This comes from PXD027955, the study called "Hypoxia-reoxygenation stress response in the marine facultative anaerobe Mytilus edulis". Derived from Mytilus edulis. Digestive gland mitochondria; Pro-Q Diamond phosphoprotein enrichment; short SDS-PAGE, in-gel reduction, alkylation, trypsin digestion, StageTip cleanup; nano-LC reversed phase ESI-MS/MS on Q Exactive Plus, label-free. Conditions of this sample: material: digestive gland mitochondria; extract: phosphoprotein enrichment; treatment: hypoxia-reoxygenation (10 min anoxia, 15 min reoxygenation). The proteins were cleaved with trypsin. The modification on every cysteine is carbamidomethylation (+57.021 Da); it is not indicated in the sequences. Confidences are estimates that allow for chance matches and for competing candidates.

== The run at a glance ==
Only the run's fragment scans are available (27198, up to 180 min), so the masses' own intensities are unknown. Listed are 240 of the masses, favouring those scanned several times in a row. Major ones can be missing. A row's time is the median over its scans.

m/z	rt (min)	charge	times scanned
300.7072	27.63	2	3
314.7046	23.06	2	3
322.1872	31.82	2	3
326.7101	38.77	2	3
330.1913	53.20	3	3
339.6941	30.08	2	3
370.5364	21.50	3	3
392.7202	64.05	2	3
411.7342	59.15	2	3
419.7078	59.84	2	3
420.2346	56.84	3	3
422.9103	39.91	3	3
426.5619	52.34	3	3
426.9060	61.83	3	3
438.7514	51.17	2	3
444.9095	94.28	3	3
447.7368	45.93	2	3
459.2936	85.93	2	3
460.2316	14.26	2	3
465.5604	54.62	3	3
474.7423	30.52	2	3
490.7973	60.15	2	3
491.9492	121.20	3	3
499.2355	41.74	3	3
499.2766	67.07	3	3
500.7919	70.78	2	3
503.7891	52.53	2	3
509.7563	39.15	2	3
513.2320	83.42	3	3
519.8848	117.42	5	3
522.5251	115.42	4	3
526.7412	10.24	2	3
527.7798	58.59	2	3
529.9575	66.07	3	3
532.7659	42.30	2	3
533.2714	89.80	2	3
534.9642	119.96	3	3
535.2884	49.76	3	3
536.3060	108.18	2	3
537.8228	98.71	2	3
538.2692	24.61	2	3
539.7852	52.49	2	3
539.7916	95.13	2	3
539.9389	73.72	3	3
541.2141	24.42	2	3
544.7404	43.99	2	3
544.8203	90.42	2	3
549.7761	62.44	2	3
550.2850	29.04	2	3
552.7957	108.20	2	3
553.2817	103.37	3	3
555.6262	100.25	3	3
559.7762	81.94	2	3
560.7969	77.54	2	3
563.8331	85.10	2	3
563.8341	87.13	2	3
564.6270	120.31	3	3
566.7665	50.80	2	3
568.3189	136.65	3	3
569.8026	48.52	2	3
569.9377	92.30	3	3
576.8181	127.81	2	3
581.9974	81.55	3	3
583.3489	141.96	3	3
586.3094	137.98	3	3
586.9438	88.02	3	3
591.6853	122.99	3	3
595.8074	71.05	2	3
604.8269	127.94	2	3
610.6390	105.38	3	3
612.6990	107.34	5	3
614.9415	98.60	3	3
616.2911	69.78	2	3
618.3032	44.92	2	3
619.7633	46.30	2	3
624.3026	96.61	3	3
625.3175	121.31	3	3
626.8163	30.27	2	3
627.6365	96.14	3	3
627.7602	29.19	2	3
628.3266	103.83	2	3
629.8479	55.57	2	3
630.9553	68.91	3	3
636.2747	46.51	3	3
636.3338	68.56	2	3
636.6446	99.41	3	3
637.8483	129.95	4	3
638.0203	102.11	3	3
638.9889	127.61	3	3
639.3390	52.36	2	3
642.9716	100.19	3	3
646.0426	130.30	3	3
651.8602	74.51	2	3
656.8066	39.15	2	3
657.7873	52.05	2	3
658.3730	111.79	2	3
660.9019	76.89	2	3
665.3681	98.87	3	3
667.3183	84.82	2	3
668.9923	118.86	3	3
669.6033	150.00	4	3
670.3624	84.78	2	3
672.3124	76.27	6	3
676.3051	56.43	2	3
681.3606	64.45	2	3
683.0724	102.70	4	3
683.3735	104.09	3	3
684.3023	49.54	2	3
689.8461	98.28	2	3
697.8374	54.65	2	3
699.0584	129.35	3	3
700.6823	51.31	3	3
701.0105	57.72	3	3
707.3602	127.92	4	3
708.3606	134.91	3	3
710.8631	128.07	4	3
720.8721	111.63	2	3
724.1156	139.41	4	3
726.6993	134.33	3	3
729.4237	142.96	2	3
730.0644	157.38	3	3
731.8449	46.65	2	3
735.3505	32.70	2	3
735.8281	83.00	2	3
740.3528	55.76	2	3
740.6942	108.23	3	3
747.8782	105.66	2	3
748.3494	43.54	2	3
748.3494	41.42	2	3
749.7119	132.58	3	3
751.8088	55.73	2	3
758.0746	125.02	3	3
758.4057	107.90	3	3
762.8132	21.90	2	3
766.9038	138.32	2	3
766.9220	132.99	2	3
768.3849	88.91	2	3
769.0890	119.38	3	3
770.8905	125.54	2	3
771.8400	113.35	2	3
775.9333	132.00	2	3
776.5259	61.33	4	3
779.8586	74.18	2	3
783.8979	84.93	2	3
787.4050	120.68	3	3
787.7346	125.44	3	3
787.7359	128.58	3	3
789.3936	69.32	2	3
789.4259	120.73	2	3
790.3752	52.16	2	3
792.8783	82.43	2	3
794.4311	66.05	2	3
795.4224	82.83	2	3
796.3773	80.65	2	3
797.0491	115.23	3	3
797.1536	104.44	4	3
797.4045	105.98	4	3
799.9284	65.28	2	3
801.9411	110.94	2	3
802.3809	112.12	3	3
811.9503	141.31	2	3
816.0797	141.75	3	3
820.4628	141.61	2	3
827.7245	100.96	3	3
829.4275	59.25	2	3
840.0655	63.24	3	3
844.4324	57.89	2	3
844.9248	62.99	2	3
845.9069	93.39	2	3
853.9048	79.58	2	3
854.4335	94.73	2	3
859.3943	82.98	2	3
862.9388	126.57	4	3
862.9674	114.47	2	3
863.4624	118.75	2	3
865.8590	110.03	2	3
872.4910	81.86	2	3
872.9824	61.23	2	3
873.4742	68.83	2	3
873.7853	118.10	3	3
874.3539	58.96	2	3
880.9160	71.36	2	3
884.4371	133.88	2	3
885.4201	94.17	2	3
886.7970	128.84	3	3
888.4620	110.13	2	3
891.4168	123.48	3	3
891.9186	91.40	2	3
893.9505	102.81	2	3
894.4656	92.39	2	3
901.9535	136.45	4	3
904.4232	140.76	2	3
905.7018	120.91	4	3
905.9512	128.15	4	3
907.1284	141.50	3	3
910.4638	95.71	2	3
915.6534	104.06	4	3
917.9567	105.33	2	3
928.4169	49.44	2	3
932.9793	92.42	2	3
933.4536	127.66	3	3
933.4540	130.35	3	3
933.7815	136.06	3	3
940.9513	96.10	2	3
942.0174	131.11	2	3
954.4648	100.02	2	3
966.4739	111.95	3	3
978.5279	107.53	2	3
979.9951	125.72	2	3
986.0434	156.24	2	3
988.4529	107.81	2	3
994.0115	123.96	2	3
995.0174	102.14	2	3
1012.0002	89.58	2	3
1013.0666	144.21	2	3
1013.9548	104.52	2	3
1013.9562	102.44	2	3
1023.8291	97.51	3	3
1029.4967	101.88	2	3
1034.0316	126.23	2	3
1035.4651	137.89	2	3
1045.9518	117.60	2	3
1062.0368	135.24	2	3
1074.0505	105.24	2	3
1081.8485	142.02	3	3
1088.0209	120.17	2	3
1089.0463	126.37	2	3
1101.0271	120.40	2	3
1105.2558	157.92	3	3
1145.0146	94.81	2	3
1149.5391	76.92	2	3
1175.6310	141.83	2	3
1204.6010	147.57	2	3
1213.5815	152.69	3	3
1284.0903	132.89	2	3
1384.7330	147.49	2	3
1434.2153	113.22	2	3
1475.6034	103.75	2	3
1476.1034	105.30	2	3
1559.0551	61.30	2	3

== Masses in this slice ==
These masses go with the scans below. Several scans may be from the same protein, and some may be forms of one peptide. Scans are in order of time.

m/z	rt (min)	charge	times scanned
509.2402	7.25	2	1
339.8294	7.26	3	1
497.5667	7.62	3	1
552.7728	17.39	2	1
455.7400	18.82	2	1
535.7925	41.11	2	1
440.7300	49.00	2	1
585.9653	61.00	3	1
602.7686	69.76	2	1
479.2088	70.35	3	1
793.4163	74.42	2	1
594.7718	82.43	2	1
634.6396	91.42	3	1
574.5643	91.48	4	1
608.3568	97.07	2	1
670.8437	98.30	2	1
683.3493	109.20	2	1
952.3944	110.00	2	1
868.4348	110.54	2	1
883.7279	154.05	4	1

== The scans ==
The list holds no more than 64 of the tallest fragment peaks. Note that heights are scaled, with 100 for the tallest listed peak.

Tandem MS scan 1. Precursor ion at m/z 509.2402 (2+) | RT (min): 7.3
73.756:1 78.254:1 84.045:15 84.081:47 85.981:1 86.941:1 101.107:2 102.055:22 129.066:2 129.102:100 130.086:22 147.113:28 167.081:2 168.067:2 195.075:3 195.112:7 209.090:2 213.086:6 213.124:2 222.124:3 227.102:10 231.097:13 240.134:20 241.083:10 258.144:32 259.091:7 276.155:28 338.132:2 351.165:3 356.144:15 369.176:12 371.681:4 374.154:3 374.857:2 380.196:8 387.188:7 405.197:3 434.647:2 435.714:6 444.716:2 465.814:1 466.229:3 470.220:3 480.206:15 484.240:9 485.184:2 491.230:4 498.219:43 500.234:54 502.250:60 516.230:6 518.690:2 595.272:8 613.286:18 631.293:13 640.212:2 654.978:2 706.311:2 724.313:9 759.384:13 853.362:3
Best match: EEKEPEEK
Assignment confidence: 99%
Peak identities: [(129.102, "y1-18"), (502.250, "y4"), (500.234, "p-18(2+)"), (84.081, "immonium K-17"), (498.219, "b4-18"), (258.144, "y2-18"), (147.113, "y1"), (276.155, "y2"), (102.055, "a1"), (130.086, "y1-17"), (613.286, "b5"), (356.144, "internal EPE"), (84.045, "immonium E-18"), (231.097, "a2"), (631.293, "y5"), (759.384, "y6"), (369.176, "b3-18"), (227.102, "internal EP"), (241.083, "b2-18"), (484.240, "y4-18"), (724.313, "b6-18"), (595.272, "b5-18"), (380.196, "y6(2+)"), (387.188, "b3"), (259.091, "b2"), (516.230, "b4"), (435.714, "y7-18(2+)"), (371.681, "y6-17(2+)"), (405.197, "y3"), (853.362, "b7-18"), (338.132, "internal EPE-18"), (444.716, "y7(2+)"), (209.090, "internal EP-18"), (101.107, "immonium K"), (485.184, "internal EPEE")]

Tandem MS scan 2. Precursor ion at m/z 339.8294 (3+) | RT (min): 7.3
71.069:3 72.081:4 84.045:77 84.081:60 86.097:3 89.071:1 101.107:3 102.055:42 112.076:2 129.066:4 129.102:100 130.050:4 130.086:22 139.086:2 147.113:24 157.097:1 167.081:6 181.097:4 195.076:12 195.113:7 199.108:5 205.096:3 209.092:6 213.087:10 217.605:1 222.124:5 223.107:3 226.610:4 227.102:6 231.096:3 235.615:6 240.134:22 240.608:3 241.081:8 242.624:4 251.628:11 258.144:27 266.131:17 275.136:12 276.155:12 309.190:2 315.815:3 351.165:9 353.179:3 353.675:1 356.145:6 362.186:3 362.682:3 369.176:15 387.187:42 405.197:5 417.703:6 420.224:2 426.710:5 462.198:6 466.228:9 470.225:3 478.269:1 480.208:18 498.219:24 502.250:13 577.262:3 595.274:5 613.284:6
The same neutral mass as scan 1, in a different charge state and at about the same time. The peaks in common include scan 1's b3, b5, y1, y2, y3 and y4.
Best match: EEKEPEEK
Assignment confidence: 99%
Peak identities: [(129.102, "y1-18"), (84.045, "immonium E-18"), (84.081, "immonium K-17"), (387.187, "b3"), (102.055, "a1"), (258.144, "y2-18"), (498.219, "b4-18"), (147.113, "y1"), (130.086, "y1-17"), (369.176, "b3-18"), (502.250, "y4"), (276.155, "y2"), (251.628, "y4(2+)"), (241.081, "b2-18"), (613.284, "b5"), (356.145, "internal EPE"), (595.274, "b5-18"), (405.197, "y3"), (242.624, "y4-18(2+)"), (231.096, "a2"), (101.107, "immonium K")]

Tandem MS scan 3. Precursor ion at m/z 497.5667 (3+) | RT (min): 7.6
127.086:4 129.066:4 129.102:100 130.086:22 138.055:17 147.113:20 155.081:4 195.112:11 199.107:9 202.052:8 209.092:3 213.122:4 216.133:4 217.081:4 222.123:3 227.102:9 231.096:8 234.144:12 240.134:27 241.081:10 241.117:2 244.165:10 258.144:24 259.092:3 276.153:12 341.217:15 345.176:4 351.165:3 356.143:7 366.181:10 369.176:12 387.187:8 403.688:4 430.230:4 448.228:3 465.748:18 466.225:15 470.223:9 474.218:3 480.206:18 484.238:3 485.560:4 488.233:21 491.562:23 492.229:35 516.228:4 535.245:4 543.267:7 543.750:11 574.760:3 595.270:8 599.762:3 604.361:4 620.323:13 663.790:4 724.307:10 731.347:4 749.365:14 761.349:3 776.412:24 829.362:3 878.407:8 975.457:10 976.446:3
Relative to scan 2, this peptide measures about 473.21 Da heavier. Recurring here: scan 2's b3, y1 and y2. Shifted by that mass, divided by the ion's charge: that scan's y3 to 878.407 (y7 here), y4 to 975.457 (y8 here), y4(2+) to 488.233 (y8(2+) here).
Best match: EEKEPEEKSEEK
Assignment confidence: 99%
Peak identities: [(129.102, "y1-18"), (492.229, "y4"), (258.144, "y2-18"), (491.562, "p-18(3+)"), (130.086, "y1-17"), (488.233, "y8(2+)"), (147.113, "y1"), (749.365, "y6"), (620.323, "y5"), (276.153, "y2"), (369.176, "b3-18"), (543.750, "b9(2+)"), (366.181, "y6-18(2+)"), (241.081, "b2-18"), (975.457, "y8"), (724.307, "b6-18"), (227.102, "internal EP"), (199.107, "internal EP-28"), (595.270, "b5-18"), (878.407, "y7"), (231.096, "a2"), (387.187, "b3"), (356.143, "internal EPE"), (663.790, "b11-18(2+)"), (516.228, "b4"), (731.347, "y6-18"), (217.081, "internal SE"), (345.176, "internal EKS"), (216.133, "internal KS"), (474.218, "y4-18"), (259.092, "b2"), (484.238, "internal EKEP"), (599.762, "b10-17(2+)"), (209.092, "internal EP-18")]

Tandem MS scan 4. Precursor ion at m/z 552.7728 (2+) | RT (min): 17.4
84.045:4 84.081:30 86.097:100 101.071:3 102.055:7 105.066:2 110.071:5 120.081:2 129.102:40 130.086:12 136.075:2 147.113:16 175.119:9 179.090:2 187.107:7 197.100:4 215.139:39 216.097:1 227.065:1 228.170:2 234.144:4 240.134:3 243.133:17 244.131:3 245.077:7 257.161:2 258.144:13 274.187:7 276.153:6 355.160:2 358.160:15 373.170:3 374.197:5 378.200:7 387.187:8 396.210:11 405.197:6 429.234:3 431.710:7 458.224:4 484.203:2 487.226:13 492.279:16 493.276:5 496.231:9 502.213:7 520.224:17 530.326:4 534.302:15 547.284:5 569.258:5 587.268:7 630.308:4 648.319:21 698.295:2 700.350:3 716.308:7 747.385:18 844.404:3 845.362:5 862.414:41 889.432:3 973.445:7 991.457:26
Best match: IEDVKDEEK
Assignment confidence: 99%
Peak identities: [(86.097, "immonium L/I"), (862.414, "y7"), (129.102, "y1-18"), (215.139, "a2"), (84.081, "immonium K-17"), (991.457, "y8"), (648.319, "y5"), (747.385, "y6"), (243.133, "b2"), (520.224, "y4"), (147.113, "y1"), (358.160, "b3"), (487.226, "y8-18(2+)"), (258.144, "y2-18"), (130.086, "y1-17"), (496.231, "y8(2+)"), (387.187, "y3-18"), (502.213, "y4-18"), (431.710, "y7(2+)"), (102.055, "immonium E"), (973.445, "y8-18"), (245.077, "internal ED"), (276.153, "y2"), (405.197, "y3"), (374.197, "y6(2+)"), (84.045, "immonium E-18"), (458.224, "internal DVKD"), (630.308, "y5-18"), (373.170, "internal KDE"), (844.404, "y7-18"), (700.350, "b6"), (228.170, "internal VK"), (355.160, "internal KDE-18"), (227.065, "internal ED-18")]

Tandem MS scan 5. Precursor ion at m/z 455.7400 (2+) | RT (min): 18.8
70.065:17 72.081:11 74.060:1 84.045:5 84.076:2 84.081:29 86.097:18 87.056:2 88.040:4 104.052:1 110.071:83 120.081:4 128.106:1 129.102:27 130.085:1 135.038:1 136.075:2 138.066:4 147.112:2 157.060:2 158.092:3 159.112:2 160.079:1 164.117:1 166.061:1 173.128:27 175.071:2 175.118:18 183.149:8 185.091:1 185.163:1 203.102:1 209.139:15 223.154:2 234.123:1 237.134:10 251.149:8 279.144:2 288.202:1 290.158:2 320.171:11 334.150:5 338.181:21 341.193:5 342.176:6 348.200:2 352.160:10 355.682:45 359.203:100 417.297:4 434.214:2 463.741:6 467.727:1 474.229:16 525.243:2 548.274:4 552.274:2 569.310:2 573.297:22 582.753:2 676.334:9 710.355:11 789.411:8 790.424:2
Best match: SLHVDPSR
Assignment confidence: 99%
Peak identities: [(359.203, "y3"), (110.071, "immonium H"), (355.682, "y6(2+)"), (173.128, "a2"), (573.297, "y5"), (338.181, "b3"), (86.097, "immonium L/I"), (175.118, "y1"), (70.065, "immonium P"), (474.229, "y4"), (209.139, "internal HV-28"), (710.355, "y6"), (72.081, "immonium V"), (320.171, "b3-18"), (352.160, "internal HVD"), (237.134, "internal HV"), (251.149, "internal LH"), (342.176, "y3-17"), (341.193, "y3-18"), (88.040, "immonium D"), (158.092, "y1-17"), (223.154, "internal LH-28"), (552.274, "b5"), (185.091, "internal PS")]

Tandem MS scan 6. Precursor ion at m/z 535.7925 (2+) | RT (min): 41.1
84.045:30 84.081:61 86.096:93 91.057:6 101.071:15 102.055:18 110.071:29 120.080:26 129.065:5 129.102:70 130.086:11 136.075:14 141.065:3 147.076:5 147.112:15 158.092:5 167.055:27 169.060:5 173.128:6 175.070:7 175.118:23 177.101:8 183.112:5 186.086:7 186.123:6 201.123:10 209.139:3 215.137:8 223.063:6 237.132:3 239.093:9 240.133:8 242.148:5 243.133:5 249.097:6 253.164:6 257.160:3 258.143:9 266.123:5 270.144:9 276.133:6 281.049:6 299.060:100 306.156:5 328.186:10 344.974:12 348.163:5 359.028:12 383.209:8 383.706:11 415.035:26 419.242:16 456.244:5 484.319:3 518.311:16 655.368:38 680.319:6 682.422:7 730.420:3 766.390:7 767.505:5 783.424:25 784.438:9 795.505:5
Best match: SSIQHVLMR
Assignment confidence: 99%
Peak identities: [(86.096, "immonium L/I"), (655.368, "y5"), (84.045, "immonium Q-17"), (110.071, "immonium H"), (783.424, "y6"), (175.118, "y1"), (518.311, "y4"), (419.242, "y3"), (101.071, "immonium Q"), (383.706, "y6-17(2+)"), (328.186, "y5(2+)"), (270.144, "b3-18"), (383.209, "b7(2+)"), (175.070, "b2"), (766.390, "y6-17"), (306.156, "y2"), (158.092, "y1-17"), (147.076, "a2")]

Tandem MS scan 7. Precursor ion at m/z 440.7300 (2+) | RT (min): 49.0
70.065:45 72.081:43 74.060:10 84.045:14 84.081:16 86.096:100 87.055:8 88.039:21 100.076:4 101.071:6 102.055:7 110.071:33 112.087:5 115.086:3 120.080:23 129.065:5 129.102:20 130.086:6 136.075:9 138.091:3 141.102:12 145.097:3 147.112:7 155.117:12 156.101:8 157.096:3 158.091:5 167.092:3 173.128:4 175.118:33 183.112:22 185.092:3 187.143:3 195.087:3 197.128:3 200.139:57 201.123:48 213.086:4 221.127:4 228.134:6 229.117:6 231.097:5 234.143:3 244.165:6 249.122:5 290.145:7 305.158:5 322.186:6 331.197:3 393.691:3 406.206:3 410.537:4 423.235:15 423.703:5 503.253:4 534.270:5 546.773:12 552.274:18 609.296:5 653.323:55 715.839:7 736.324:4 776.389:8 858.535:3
Best match: NLTETFR
Assignment confidence: 99%
Peak identities: [(86.096, "immonium L/I"), (200.139, "a2"), (653.323, "y5"), (175.118, "y1"), (120.080, "immonium F"), (552.274, "y4"), (423.235, "y3"), (84.045, "immonium E-18"), (74.060, "immonium T"), (87.055, "a1"), (102.055, "immonium E"), (228.134, "b2"), (322.186, "y2"), (534.270, "y4-18"), (158.091, "y1-17"), (305.158, "y2-17"), (231.097, "internal TE"), (112.087, "immonium R-17"), (249.122, "internal TF"), (213.086, "internal TE-18"), (221.127, "internal TF-28"), (406.206, "y3-17")]

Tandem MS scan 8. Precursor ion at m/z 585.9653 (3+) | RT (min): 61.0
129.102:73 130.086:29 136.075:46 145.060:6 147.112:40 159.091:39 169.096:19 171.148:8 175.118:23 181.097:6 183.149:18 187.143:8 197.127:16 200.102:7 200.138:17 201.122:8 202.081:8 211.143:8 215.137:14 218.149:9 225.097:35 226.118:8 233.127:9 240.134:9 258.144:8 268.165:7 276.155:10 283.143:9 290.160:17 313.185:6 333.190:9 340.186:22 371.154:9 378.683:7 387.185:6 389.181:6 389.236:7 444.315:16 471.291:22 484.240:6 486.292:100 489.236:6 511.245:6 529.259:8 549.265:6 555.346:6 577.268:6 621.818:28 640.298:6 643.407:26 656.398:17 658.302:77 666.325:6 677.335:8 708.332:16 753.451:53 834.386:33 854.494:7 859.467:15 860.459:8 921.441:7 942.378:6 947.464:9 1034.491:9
Best match: DGVKEEPM[Oxidation]TPAVPLEK
Assignment confidence: 99%
Peak identities: [(486.292, "y4"), (658.302, "b6"), (129.102, "y1-18"), (753.451, "y7"), (147.112, "y1"), (130.086, "y1-17"), (340.186, "internal PLE"), (656.398, "y6"), (276.155, "y2"), (529.259, "b5"), (258.144, "y2-18"), (268.165, "internal PAV"), (389.236, "y3"), (854.494, "y8"), (577.268, "b11-18(2+)"), (640.298, "b6-18"), (484.240, "internal KEEP"), (145.060, "a2"), (387.185, "internal KEE"), (511.245, "b5-18")]

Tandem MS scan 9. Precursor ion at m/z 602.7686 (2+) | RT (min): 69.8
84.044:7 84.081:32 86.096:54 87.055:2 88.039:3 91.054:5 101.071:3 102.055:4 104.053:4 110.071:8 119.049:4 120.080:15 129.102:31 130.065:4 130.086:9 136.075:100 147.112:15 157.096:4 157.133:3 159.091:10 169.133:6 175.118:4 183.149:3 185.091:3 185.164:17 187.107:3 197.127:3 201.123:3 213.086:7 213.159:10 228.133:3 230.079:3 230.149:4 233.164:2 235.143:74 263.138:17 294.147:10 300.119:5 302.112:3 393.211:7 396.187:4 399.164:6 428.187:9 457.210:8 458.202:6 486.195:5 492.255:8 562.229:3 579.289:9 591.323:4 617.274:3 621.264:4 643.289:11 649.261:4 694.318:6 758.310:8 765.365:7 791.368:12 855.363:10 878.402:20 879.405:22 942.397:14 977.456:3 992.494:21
Best match: YVSPDWYM[Oxidation]K
Assignment confidence: 99%
Peak identities: [(136.075, "immonium Y"), (235.143, "a2"), (84.081, "immonium K-17"), (129.102, "y1-18"), (879.405, "y7-64 M+1"), (878.402, "y7-64"), (263.138, "b2"), (147.112, "y1"), (942.397, "y7"), (791.368, "y6-64"), (643.289, "y4"), (855.363, "y6"), (294.147, "y2"), (159.091, "immonium W"), (130.086, "y1-17"), (428.187, "y6(2+)"), (579.289, "y4-64"), (457.210, "y3"), (758.310, "y5"), (213.086, "internal PD"), (393.211, "y3-64"), (694.318, "y5-64"), (399.164, "internal PDW"), (300.119, "internal SPD"), (486.195, "internal SPDW"), (230.149, "y2-64"), (157.096, "internal SP-28"), (104.053, "immonium M"), (396.187, "y6-64(2+)"), (185.091, "internal SP"), (302.112, "internal DW"), (88.039, "immonium D"), (562.229, "internal PDWY"), (187.107, "internal VS")]

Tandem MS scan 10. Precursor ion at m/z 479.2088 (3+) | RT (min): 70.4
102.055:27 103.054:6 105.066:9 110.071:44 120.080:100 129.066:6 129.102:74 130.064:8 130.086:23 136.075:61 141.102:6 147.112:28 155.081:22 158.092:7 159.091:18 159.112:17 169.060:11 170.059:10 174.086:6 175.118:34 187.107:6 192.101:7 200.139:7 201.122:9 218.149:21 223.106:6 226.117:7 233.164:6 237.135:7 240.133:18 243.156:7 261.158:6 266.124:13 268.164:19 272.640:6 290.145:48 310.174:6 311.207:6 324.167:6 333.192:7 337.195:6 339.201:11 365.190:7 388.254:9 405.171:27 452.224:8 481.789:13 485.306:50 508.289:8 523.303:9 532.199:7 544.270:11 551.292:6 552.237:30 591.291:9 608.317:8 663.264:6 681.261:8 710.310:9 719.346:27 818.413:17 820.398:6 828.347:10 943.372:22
Best match: NSYKDFEFDDR
Assignment confidence: 99%
Peak identities: [(120.080, "immonium F"), (136.075, "immonium Y"), (290.145, "y2"), (175.118, "y1"), (552.237, "y4"), (405.171, "y3"), (102.055, "immonium E"), (943.372, "y7"), (828.347, "y6"), (158.092, "y1-17"), (663.264, "y5-18"), (174.086, "a2")]

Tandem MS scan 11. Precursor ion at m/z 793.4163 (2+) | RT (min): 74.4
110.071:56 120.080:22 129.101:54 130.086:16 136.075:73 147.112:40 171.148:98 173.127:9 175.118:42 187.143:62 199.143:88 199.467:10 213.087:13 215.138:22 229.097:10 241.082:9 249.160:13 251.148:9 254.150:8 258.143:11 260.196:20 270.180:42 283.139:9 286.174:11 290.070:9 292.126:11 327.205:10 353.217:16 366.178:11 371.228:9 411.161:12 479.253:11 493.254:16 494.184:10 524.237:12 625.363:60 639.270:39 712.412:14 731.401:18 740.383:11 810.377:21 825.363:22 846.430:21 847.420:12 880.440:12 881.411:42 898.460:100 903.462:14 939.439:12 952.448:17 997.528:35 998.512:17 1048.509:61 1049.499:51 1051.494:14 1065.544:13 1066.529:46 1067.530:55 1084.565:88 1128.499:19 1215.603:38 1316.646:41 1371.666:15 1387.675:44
Best match: VVATMSVGTDHIDLK
Assignment confidence: 99%
Peak identities: [(898.460, "y8"), (171.148, "a2"), (1084.565, "y10"), (199.143, "b2"), (625.363, "y5"), (110.071, "immonium H"), (1067.530, "y10-17"), (129.101, "y1-18"), (1387.675, "y13"), (270.180, "b3"), (1316.646, "y12"), (147.112, "y1"), (1215.603, "y11"), (997.528, "y9"), (846.430, "b9"), (260.196, "y2"), (353.217, "b4-18"), (130.086, "y1-17"), (880.440, "y8-18"), (411.161, "internal GTDH"), (258.143, "internal VGT"), (740.383, "y6"), (366.178, "internal DHI"), (251.148, "internal HI"), (371.228, "b4")]

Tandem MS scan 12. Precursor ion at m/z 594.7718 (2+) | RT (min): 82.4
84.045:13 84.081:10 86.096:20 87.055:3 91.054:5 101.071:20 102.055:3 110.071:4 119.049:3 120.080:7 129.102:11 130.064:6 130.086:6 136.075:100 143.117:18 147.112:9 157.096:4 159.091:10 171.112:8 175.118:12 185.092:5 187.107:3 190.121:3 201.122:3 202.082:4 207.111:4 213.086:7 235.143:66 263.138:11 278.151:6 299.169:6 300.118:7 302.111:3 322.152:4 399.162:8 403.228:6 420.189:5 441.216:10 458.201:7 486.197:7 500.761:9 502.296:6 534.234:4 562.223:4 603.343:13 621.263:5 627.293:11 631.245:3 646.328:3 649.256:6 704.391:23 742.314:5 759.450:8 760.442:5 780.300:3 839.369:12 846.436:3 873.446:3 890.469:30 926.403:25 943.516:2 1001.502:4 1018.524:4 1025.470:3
Relative to scan 9, this peptide measures about 15.99 Da lighter. The peaks in common include that scan's b2 and y1. Shifted by that mass: scan 9's y2 to 278.151, y3 to 441.216, y4 to 627.293, y5 to 742.314, y6 to 839.369.
Best match: YVSPDWYMK
Assignment confidence: 99%
Peak identities: [(136.075, "immonium Y"), (235.143, "a2"), (926.403, "y7"), (839.369, "y6"), (627.293, "y4"), (263.138, "b2"), (129.102, "y1-18"), (441.216, "y3"), (159.091, "immonium W"), (84.081, "immonium K-17"), (147.112, "y1"), (399.162, "internal PDW"), (300.118, "internal SPD"), (486.197, "internal SPDW"), (213.086, "internal PD"), (278.151, "y2"), (130.086, "y1-17"), (420.189, "y6(2+)"), (742.314, "y5"), (185.092, "internal SP"), (562.223, "internal PDWY"), (157.096, "internal SP-28"), (187.107, "internal VS"), (302.111, "internal DW"), (1025.470, "y8")]
Likely co-fragmented peptide: GLQWTTVVER, charge 2, m/z 594.82; its peaks: b2 171.112, y1 175.118, b3 299.169, y3 403.228, y4 502.296, y5 603.343, y6 704.391, y7 890.469, y8 1018.524

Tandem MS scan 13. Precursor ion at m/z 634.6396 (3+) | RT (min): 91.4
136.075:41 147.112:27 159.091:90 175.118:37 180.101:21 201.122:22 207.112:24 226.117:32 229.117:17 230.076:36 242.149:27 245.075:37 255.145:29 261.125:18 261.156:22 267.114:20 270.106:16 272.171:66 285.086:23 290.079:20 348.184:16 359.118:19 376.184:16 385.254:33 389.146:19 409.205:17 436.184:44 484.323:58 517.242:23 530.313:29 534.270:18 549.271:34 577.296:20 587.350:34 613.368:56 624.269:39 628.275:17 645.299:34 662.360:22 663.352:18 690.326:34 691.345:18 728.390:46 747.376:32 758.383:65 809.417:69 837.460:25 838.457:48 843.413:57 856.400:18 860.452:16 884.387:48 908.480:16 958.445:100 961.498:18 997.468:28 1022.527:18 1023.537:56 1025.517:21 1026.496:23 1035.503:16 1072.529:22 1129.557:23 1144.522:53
Best match: KCEVQIWDN[Deamidated]DEVIPR
Assignment confidence: 99%
Peak identities: [(958.445, "y8"), (159.091, "immonium W"), (272.171, "y2"), (758.383, "b6"), (484.323, "y4"), (843.413, "y7"), (613.368, "y5"), (1144.522, "y9"), (728.390, "y6"), (175.118, "y1"), (645.299, "b5"), (385.254, "y3"), (255.145, "y2-17"), (517.242, "b4"), (389.146, "internal CEV"), (628.275, "b5-17")]

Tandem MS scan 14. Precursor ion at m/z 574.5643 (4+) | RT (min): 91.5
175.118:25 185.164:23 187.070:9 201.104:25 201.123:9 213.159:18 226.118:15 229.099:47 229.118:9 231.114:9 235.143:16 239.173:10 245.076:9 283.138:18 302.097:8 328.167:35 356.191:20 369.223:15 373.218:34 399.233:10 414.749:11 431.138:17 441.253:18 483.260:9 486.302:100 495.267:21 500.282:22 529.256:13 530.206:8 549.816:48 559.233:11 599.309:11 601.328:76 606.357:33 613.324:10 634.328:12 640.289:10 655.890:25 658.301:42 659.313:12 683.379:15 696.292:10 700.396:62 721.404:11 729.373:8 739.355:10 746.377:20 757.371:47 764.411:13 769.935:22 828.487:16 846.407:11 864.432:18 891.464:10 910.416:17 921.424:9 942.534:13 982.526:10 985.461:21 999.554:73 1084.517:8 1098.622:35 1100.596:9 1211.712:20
Best match: VKDADEVPMVLVGNKVDLPTR
Assignment confidence: 99%
Peak identities: [(486.302, "y4"), (601.328, "y5"), (999.554, "y9"), (700.396, "y6"), (549.816, "y10(2+)"), (757.371, "b7"), (229.099, "internal PM"), (658.301, "b6"), (328.167, "internal VPM"), (1098.622, "y10"), (373.218, "y3"), (606.357, "y11(2+)"), (201.104, "internal PM-28"), (175.118, "y1"), (655.890, "y12(2+)"), (185.164, "internal VL-28"), (769.935, "y14(2+)"), (500.282, "y9(2+)"), (985.461, "b9"), (1211.712, "y11"), (356.191, "y3-17"), (441.253, "internal PMVL"), (213.159, "internal VL"), (431.138, "internal DADE"), (235.143, "y4-17(2+)"), (828.487, "y7"), (529.256, "b5"), (942.534, "y8"), (721.404, "y13(2+)"), (414.749, "y7(2+)"), (599.309, "b11(2+)"), (640.289, "b6-18"), (399.233, "internal VGNK"), (982.526, "y9-17"), (739.355, "b7-18"), (201.123, "internal EV-28"), (229.118, "internal EV"), (231.114, "internal MV"), (245.076, "internal DE"), (187.070, "internal DA"), (302.097, "internal DAD"), (729.373, "a7")]

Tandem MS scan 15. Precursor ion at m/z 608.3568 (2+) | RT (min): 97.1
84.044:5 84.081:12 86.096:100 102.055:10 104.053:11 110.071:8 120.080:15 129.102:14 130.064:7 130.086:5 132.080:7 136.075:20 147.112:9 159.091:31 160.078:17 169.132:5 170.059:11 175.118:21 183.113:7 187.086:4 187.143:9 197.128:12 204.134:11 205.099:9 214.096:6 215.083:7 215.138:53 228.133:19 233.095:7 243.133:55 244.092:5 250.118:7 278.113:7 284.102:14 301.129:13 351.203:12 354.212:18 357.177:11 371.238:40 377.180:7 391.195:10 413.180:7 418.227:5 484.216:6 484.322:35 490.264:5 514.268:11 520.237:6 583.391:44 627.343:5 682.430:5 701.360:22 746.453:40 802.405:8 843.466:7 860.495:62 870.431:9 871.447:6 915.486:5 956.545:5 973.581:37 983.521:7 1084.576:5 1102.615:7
Best match: LEINYVIPVR
Assignment confidence: 99%
Peak identities: [(86.096, "immonium L/I"), (860.495, "y7"), (243.133, "b2"), (215.138, "a2"), (583.391, "y5"), (371.238, "y3"), (746.453, "y6"), (973.581, "y8"), (484.322, "y4"), (175.118, "y1"), (136.075, "immonium Y"), (228.133, "internal IN"), (354.212, "y3-17"), (197.128, "internal PV"), (357.177, "internal EIN"), (102.055, "immonium E"), (391.195, "internal INY"), (278.113, "internal NY"), (843.466, "y7-17"), (377.180, "internal NYV"), (1102.615, "y9"), (250.118, "internal NY-28"), (520.237, "internal EINY"), (490.264, "internal INYV"), (169.132, "internal PV-28"), (84.044, "immonium E-18"), (956.545, "y8-17")]

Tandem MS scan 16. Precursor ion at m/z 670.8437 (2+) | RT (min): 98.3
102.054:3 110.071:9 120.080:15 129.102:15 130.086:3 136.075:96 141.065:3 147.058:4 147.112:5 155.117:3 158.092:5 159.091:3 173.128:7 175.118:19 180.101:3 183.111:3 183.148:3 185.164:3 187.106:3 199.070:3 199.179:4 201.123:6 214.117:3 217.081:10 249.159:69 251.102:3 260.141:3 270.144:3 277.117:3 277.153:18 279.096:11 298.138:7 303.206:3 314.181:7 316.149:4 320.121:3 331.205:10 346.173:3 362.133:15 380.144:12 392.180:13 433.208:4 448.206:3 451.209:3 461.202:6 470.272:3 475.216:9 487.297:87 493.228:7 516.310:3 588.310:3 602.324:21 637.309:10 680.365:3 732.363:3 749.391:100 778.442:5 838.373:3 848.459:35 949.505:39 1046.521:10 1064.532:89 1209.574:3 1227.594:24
Best match: IYDTVFDGVGVR
Assignment confidence: 99%
Peak identities: [(749.391, "y7"), (136.075, "immonium Y"), (1064.532, "y10"), (487.297, "y5"), (249.159, "a2"), (949.505, "y9"), (848.459, "y8"), (1227.594, "y11"), (602.324, "y6"), (175.118, "y1"), (277.153, "b2"), (362.133, "internal YDT-18"), (120.080, "immonium F"), (392.180, "b3"), (380.144, "internal YDT"), (279.096, "internal YD"), (331.205, "y3"), (217.081, "internal DT"), (1046.521, "y10-18"), (475.216, "b4-18"), (493.228, "b4"), (173.128, "internal TV-28"), (314.181, "y3-17"), (298.138, "internal DTV-18"), (201.123, "internal TV"), (158.092, "y1-17"), (316.149, "internal DTV"), (320.121, "internal FDG"), (1209.574, "y11-18"), (470.272, "y5-17"), (183.111, "internal TV-18"), (214.117, "internal GVG"), (732.363, "y7-17"), (199.070, "internal DT-18"), (251.102, "internal YD-28")]

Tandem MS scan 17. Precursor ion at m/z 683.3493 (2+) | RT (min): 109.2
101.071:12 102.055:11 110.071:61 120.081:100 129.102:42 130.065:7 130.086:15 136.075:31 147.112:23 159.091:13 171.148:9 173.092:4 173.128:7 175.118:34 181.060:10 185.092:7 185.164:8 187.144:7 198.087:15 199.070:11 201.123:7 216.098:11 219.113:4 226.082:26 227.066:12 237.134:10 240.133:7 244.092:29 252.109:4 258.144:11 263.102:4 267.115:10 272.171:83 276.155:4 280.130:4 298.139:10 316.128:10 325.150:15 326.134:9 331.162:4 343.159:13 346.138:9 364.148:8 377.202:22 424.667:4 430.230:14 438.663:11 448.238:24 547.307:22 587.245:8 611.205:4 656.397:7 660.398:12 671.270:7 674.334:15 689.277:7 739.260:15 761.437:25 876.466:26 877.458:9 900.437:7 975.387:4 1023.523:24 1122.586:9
Best match: QDVFDTLVATEK
Assignment confidence: 99%
Peak identities: [(120.081, "immonium F"), (129.102, "y1-18"), (244.092, "b2"), (226.082, "b2-18"), (876.466, "y8"), (761.437, "y7"), (448.238, "y4"), (1023.523, "y9"), (147.112, "y1"), (547.307, "y5"), (377.202, "y3"), (674.334, "p-18(2+)"), (325.150, "b3-18"), (130.086, "y1-17"), (430.230, "y4-18"), (343.159, "b3"), (660.398, "y6"), (101.071, "a1"), (227.066, "b2-17"), (102.055, "immonium E"), (258.144, "y2-18"), (216.098, "a2"), (326.134, "b3-17"), (346.138, "internal FDT-18"), (587.245, "b5-18"), (364.148, "internal FDT"), (900.437, "b8-18"), (689.277, "b6-17"), (263.102, "internal FD"), (173.092, "internal AT"), (276.155, "y2")]

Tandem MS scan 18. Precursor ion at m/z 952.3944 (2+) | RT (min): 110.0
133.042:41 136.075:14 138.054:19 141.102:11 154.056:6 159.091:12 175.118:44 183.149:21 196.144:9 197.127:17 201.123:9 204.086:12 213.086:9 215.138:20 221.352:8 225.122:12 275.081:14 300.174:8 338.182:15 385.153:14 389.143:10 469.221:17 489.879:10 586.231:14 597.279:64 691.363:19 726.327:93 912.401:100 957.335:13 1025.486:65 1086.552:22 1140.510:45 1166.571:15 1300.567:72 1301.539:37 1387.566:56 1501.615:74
Best match: ELCNSCDLWEQMYR
Assignment confidence: 99%
Peak identities: [(912.401, "y6"), (726.327, "y5"), (1501.615, "y11"), (1025.486, "y7"), (597.279, "y4"), (1387.566, "y10"), (1140.510, "y8"), (175.118, "y1"), (133.042, "immonium C(cam)"), (215.138, "a2"), (469.221, "y3"), (338.182, "y2"), (385.153, "b3-18"), (586.231, "b5-18"), (275.081, "internal CN"), (136.075, "immonium Y"), (159.091, "immonium W"), (225.122, "b2-18")]

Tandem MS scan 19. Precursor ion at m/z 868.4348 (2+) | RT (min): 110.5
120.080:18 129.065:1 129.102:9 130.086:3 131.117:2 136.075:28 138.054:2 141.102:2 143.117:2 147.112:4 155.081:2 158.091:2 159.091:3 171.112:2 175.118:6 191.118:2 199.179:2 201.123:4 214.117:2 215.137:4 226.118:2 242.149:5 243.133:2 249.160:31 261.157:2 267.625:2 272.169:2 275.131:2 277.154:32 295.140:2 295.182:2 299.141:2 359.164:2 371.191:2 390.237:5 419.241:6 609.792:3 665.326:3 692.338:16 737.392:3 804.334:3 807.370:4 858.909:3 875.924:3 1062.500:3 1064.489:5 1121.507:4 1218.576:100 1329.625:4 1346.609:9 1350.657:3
Best match: YILQPGGSLDASDMLR
Assignment confidence: 99%
Peak identities: [(1218.576, "y12"), (277.154, "b2"), (249.160, "a2"), (136.075, "immonium Y"), (692.338, "y6"), (175.118, "y1"), (419.241, "y3"), (242.149, "internal LQ"), (390.237, "b3"), (1064.489, "y10"), (201.123, "internal SL"), (807.370, "y7"), (609.792, "y12(2+)"), (226.118, "internal QP"), (158.091, "y1-17"), (155.081, "internal PG")]

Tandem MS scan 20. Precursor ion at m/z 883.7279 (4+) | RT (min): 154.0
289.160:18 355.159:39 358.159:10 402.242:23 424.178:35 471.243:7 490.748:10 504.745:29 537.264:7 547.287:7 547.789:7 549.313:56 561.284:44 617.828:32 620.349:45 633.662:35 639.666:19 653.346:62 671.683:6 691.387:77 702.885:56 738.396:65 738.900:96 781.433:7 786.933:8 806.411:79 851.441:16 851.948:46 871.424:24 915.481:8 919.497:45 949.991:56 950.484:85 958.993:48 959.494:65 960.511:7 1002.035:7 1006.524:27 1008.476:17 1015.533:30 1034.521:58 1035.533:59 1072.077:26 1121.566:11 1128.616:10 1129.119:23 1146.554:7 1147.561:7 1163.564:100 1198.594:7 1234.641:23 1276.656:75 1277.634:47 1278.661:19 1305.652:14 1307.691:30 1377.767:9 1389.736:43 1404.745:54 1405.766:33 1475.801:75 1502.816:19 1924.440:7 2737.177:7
Best match: GLSDDRLNHLLAVAPEQSIILLEDIDAAFLNR
Assignment confidence: 99%
Peak identities: [(1163.564, "y10"), (738.900, "b14(2+) M+1"), (950.484, "b18-17(2+)"), (806.411, "y7"), (691.387, "y6"), (1276.656, "y11"), (1475.801, "b14"), (959.494, "b18(2+) M+1"), (738.396, "b14(2+)"), (653.346, "b12(2+)"), (1035.533, "y9 M+1"), (1034.521, "y9"), (549.313, "y4"), (949.991, "b18-18(2+)"), (702.885, "b13(2+)"), (1404.745, "b13"), (958.993, "b18(2+)"), (620.349, "y5"), (919.497, "y8"), (561.284, "b10(2+)"), (1389.736, "y12"), (355.159, "b4-18"), (617.828, "b11(2+)"), (1015.533, "b19(2+)"), (504.745, "b9(2+)"), (1006.524, "b19-18(2+)"), (1072.077, "b20(2+)"), (871.424, "b8"), (402.242, "y3"), (1234.641, "b11"), (1129.119, "b21(2+) M+1"), (1502.816, "y13"), (639.666, "b18(3+)"), (289.160, "y2"), (1008.476, "b9"), (851.441, "b16(2+)"), (1121.566, "b10"), (358.159, "internal LED"), (1128.616, "b21(2+)"), (915.481, "b17(2+)"), (786.933, "b15(2+)"), (1147.561, "y10-17 M+1"), (1146.554, "y10-17"), (471.243, "internal LLED")]

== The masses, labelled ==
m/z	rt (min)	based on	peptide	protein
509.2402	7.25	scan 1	EEKEPEEK	NAD-dependent epimerase/dehydratase domain-containing protein (A0A8S3SEA7)
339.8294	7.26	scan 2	EEKEPEEK	NAD-dependent epimerase/dehydratase domain-containing protein (A0A8S3SEA7)
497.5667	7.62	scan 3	EEKEPEEKSEEK	NAD-dependent epimerase/dehydratase domain-containing protein (A0A8S3SEA7)
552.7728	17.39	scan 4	IEDVKDEEK	NAD-dependent epimerase/dehydratase domain-containing protein (A0A8S3SEA7)
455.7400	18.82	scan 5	SLHVDPSR	Alpha/beta hydrolase fold-3 domain-containing protein (A0A8S3QRD0)
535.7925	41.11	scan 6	SSIQHVLMR	SAM50 (A0A8S3STP7)
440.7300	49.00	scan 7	NLTETFR	SAM50 (A0A8S3STP7)
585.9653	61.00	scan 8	DGVKEEPM[Oxidation]TPAVPLEK	K Homology domain-containing protein (A0A8S3Q657)
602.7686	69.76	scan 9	YVSPDWYM[Oxidation]K	Alpha/beta hydrolase fold-3 domain-containing protein (A0A8S3QRD0)
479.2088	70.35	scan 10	NSYKDFEFDDR	FBXO36 (A0A8S3RSS7)
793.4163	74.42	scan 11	VVATMSVGTDHIDLK	Glyoxylate reductase/hydroxypyruvate reductase (A0A8S3QIS5)
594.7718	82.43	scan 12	YVSPDWYMK	Alpha/beta hydrolase fold-3 domain-containing protein (A0A8S3QRD0)
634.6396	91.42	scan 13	KCEVQIWDN[Deamidated]DEVIPR	Glyoxylate reductase/hydroxypyruvate reductase (A0A8S3QIS5)
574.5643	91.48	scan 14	VKDADEVPMVLVGNKVDLPTR	small monomeric GTPase (A0A8S3T476)
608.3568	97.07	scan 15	LEINYVIPVR	SAM50 (A0A8S3STP7)
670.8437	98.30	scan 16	IYDTVFDGVGVR	Alpha/beta hydrolase fold-3 domain-containing protein (A0A8S3QRD0)
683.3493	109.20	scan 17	QDVFDTLVATEK	THOP1 (A0A8S3VGP3)
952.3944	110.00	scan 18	ELCNSCDLWEQMYR	FBXO36 (A0A8S3RSS7)
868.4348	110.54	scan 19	YILQPGGSLDASDMLR	THOP1 (A0A8S3VGP3)
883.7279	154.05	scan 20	GLSDDRLNHLLAVAPEQSIILLEDIDAAFLNR	BCS1 (A0A8S3U941)

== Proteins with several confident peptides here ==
- Scans 1, 2, 3 and 4: 3 peptides of NAD-dependent epimerase/dehydratase domain-containing protein (MEDL_32712, A0A8S3SEA7). These scans cover residues 409-417 and 419-430 of its 450 residues.
- Scans 5, 9, 12 and 16: 3 peptides of Alpha/beta hydrolase fold-3 domain-containing protein (MEDL_12315, A0A8S3QRD0). These scans cover residues 126-137, 216-223 and 319-327 of its 446 residues.
- Scans 6, 7 and 15: 3 peptides of SAM50 (MEDL_36870, A0A8S3STP7). These scans cover residues 255-263, 416-422 and 439-448 of its 468 residues.
- Scans 10 and 18: 2 peptides of FBXO36 (MEDL_23455, A0A8S3RSS7). These scans cover residues 63-73 and 133-146 of its 202 residues.
- Scans 11 and 13: 2 peptides of Glyoxylate reductase/hydroxypyruvate reductase (MEDL_9435, A0A8S3QIS5). These scans cover residues 23-37 and 72-86 of its 316 residues.
- Scans 17 and 19: 2 peptides of THOP1 (MEDL_68203, A0A8S3VGP3). These scans cover residues 207-218 and 734-749 of its 772 residues.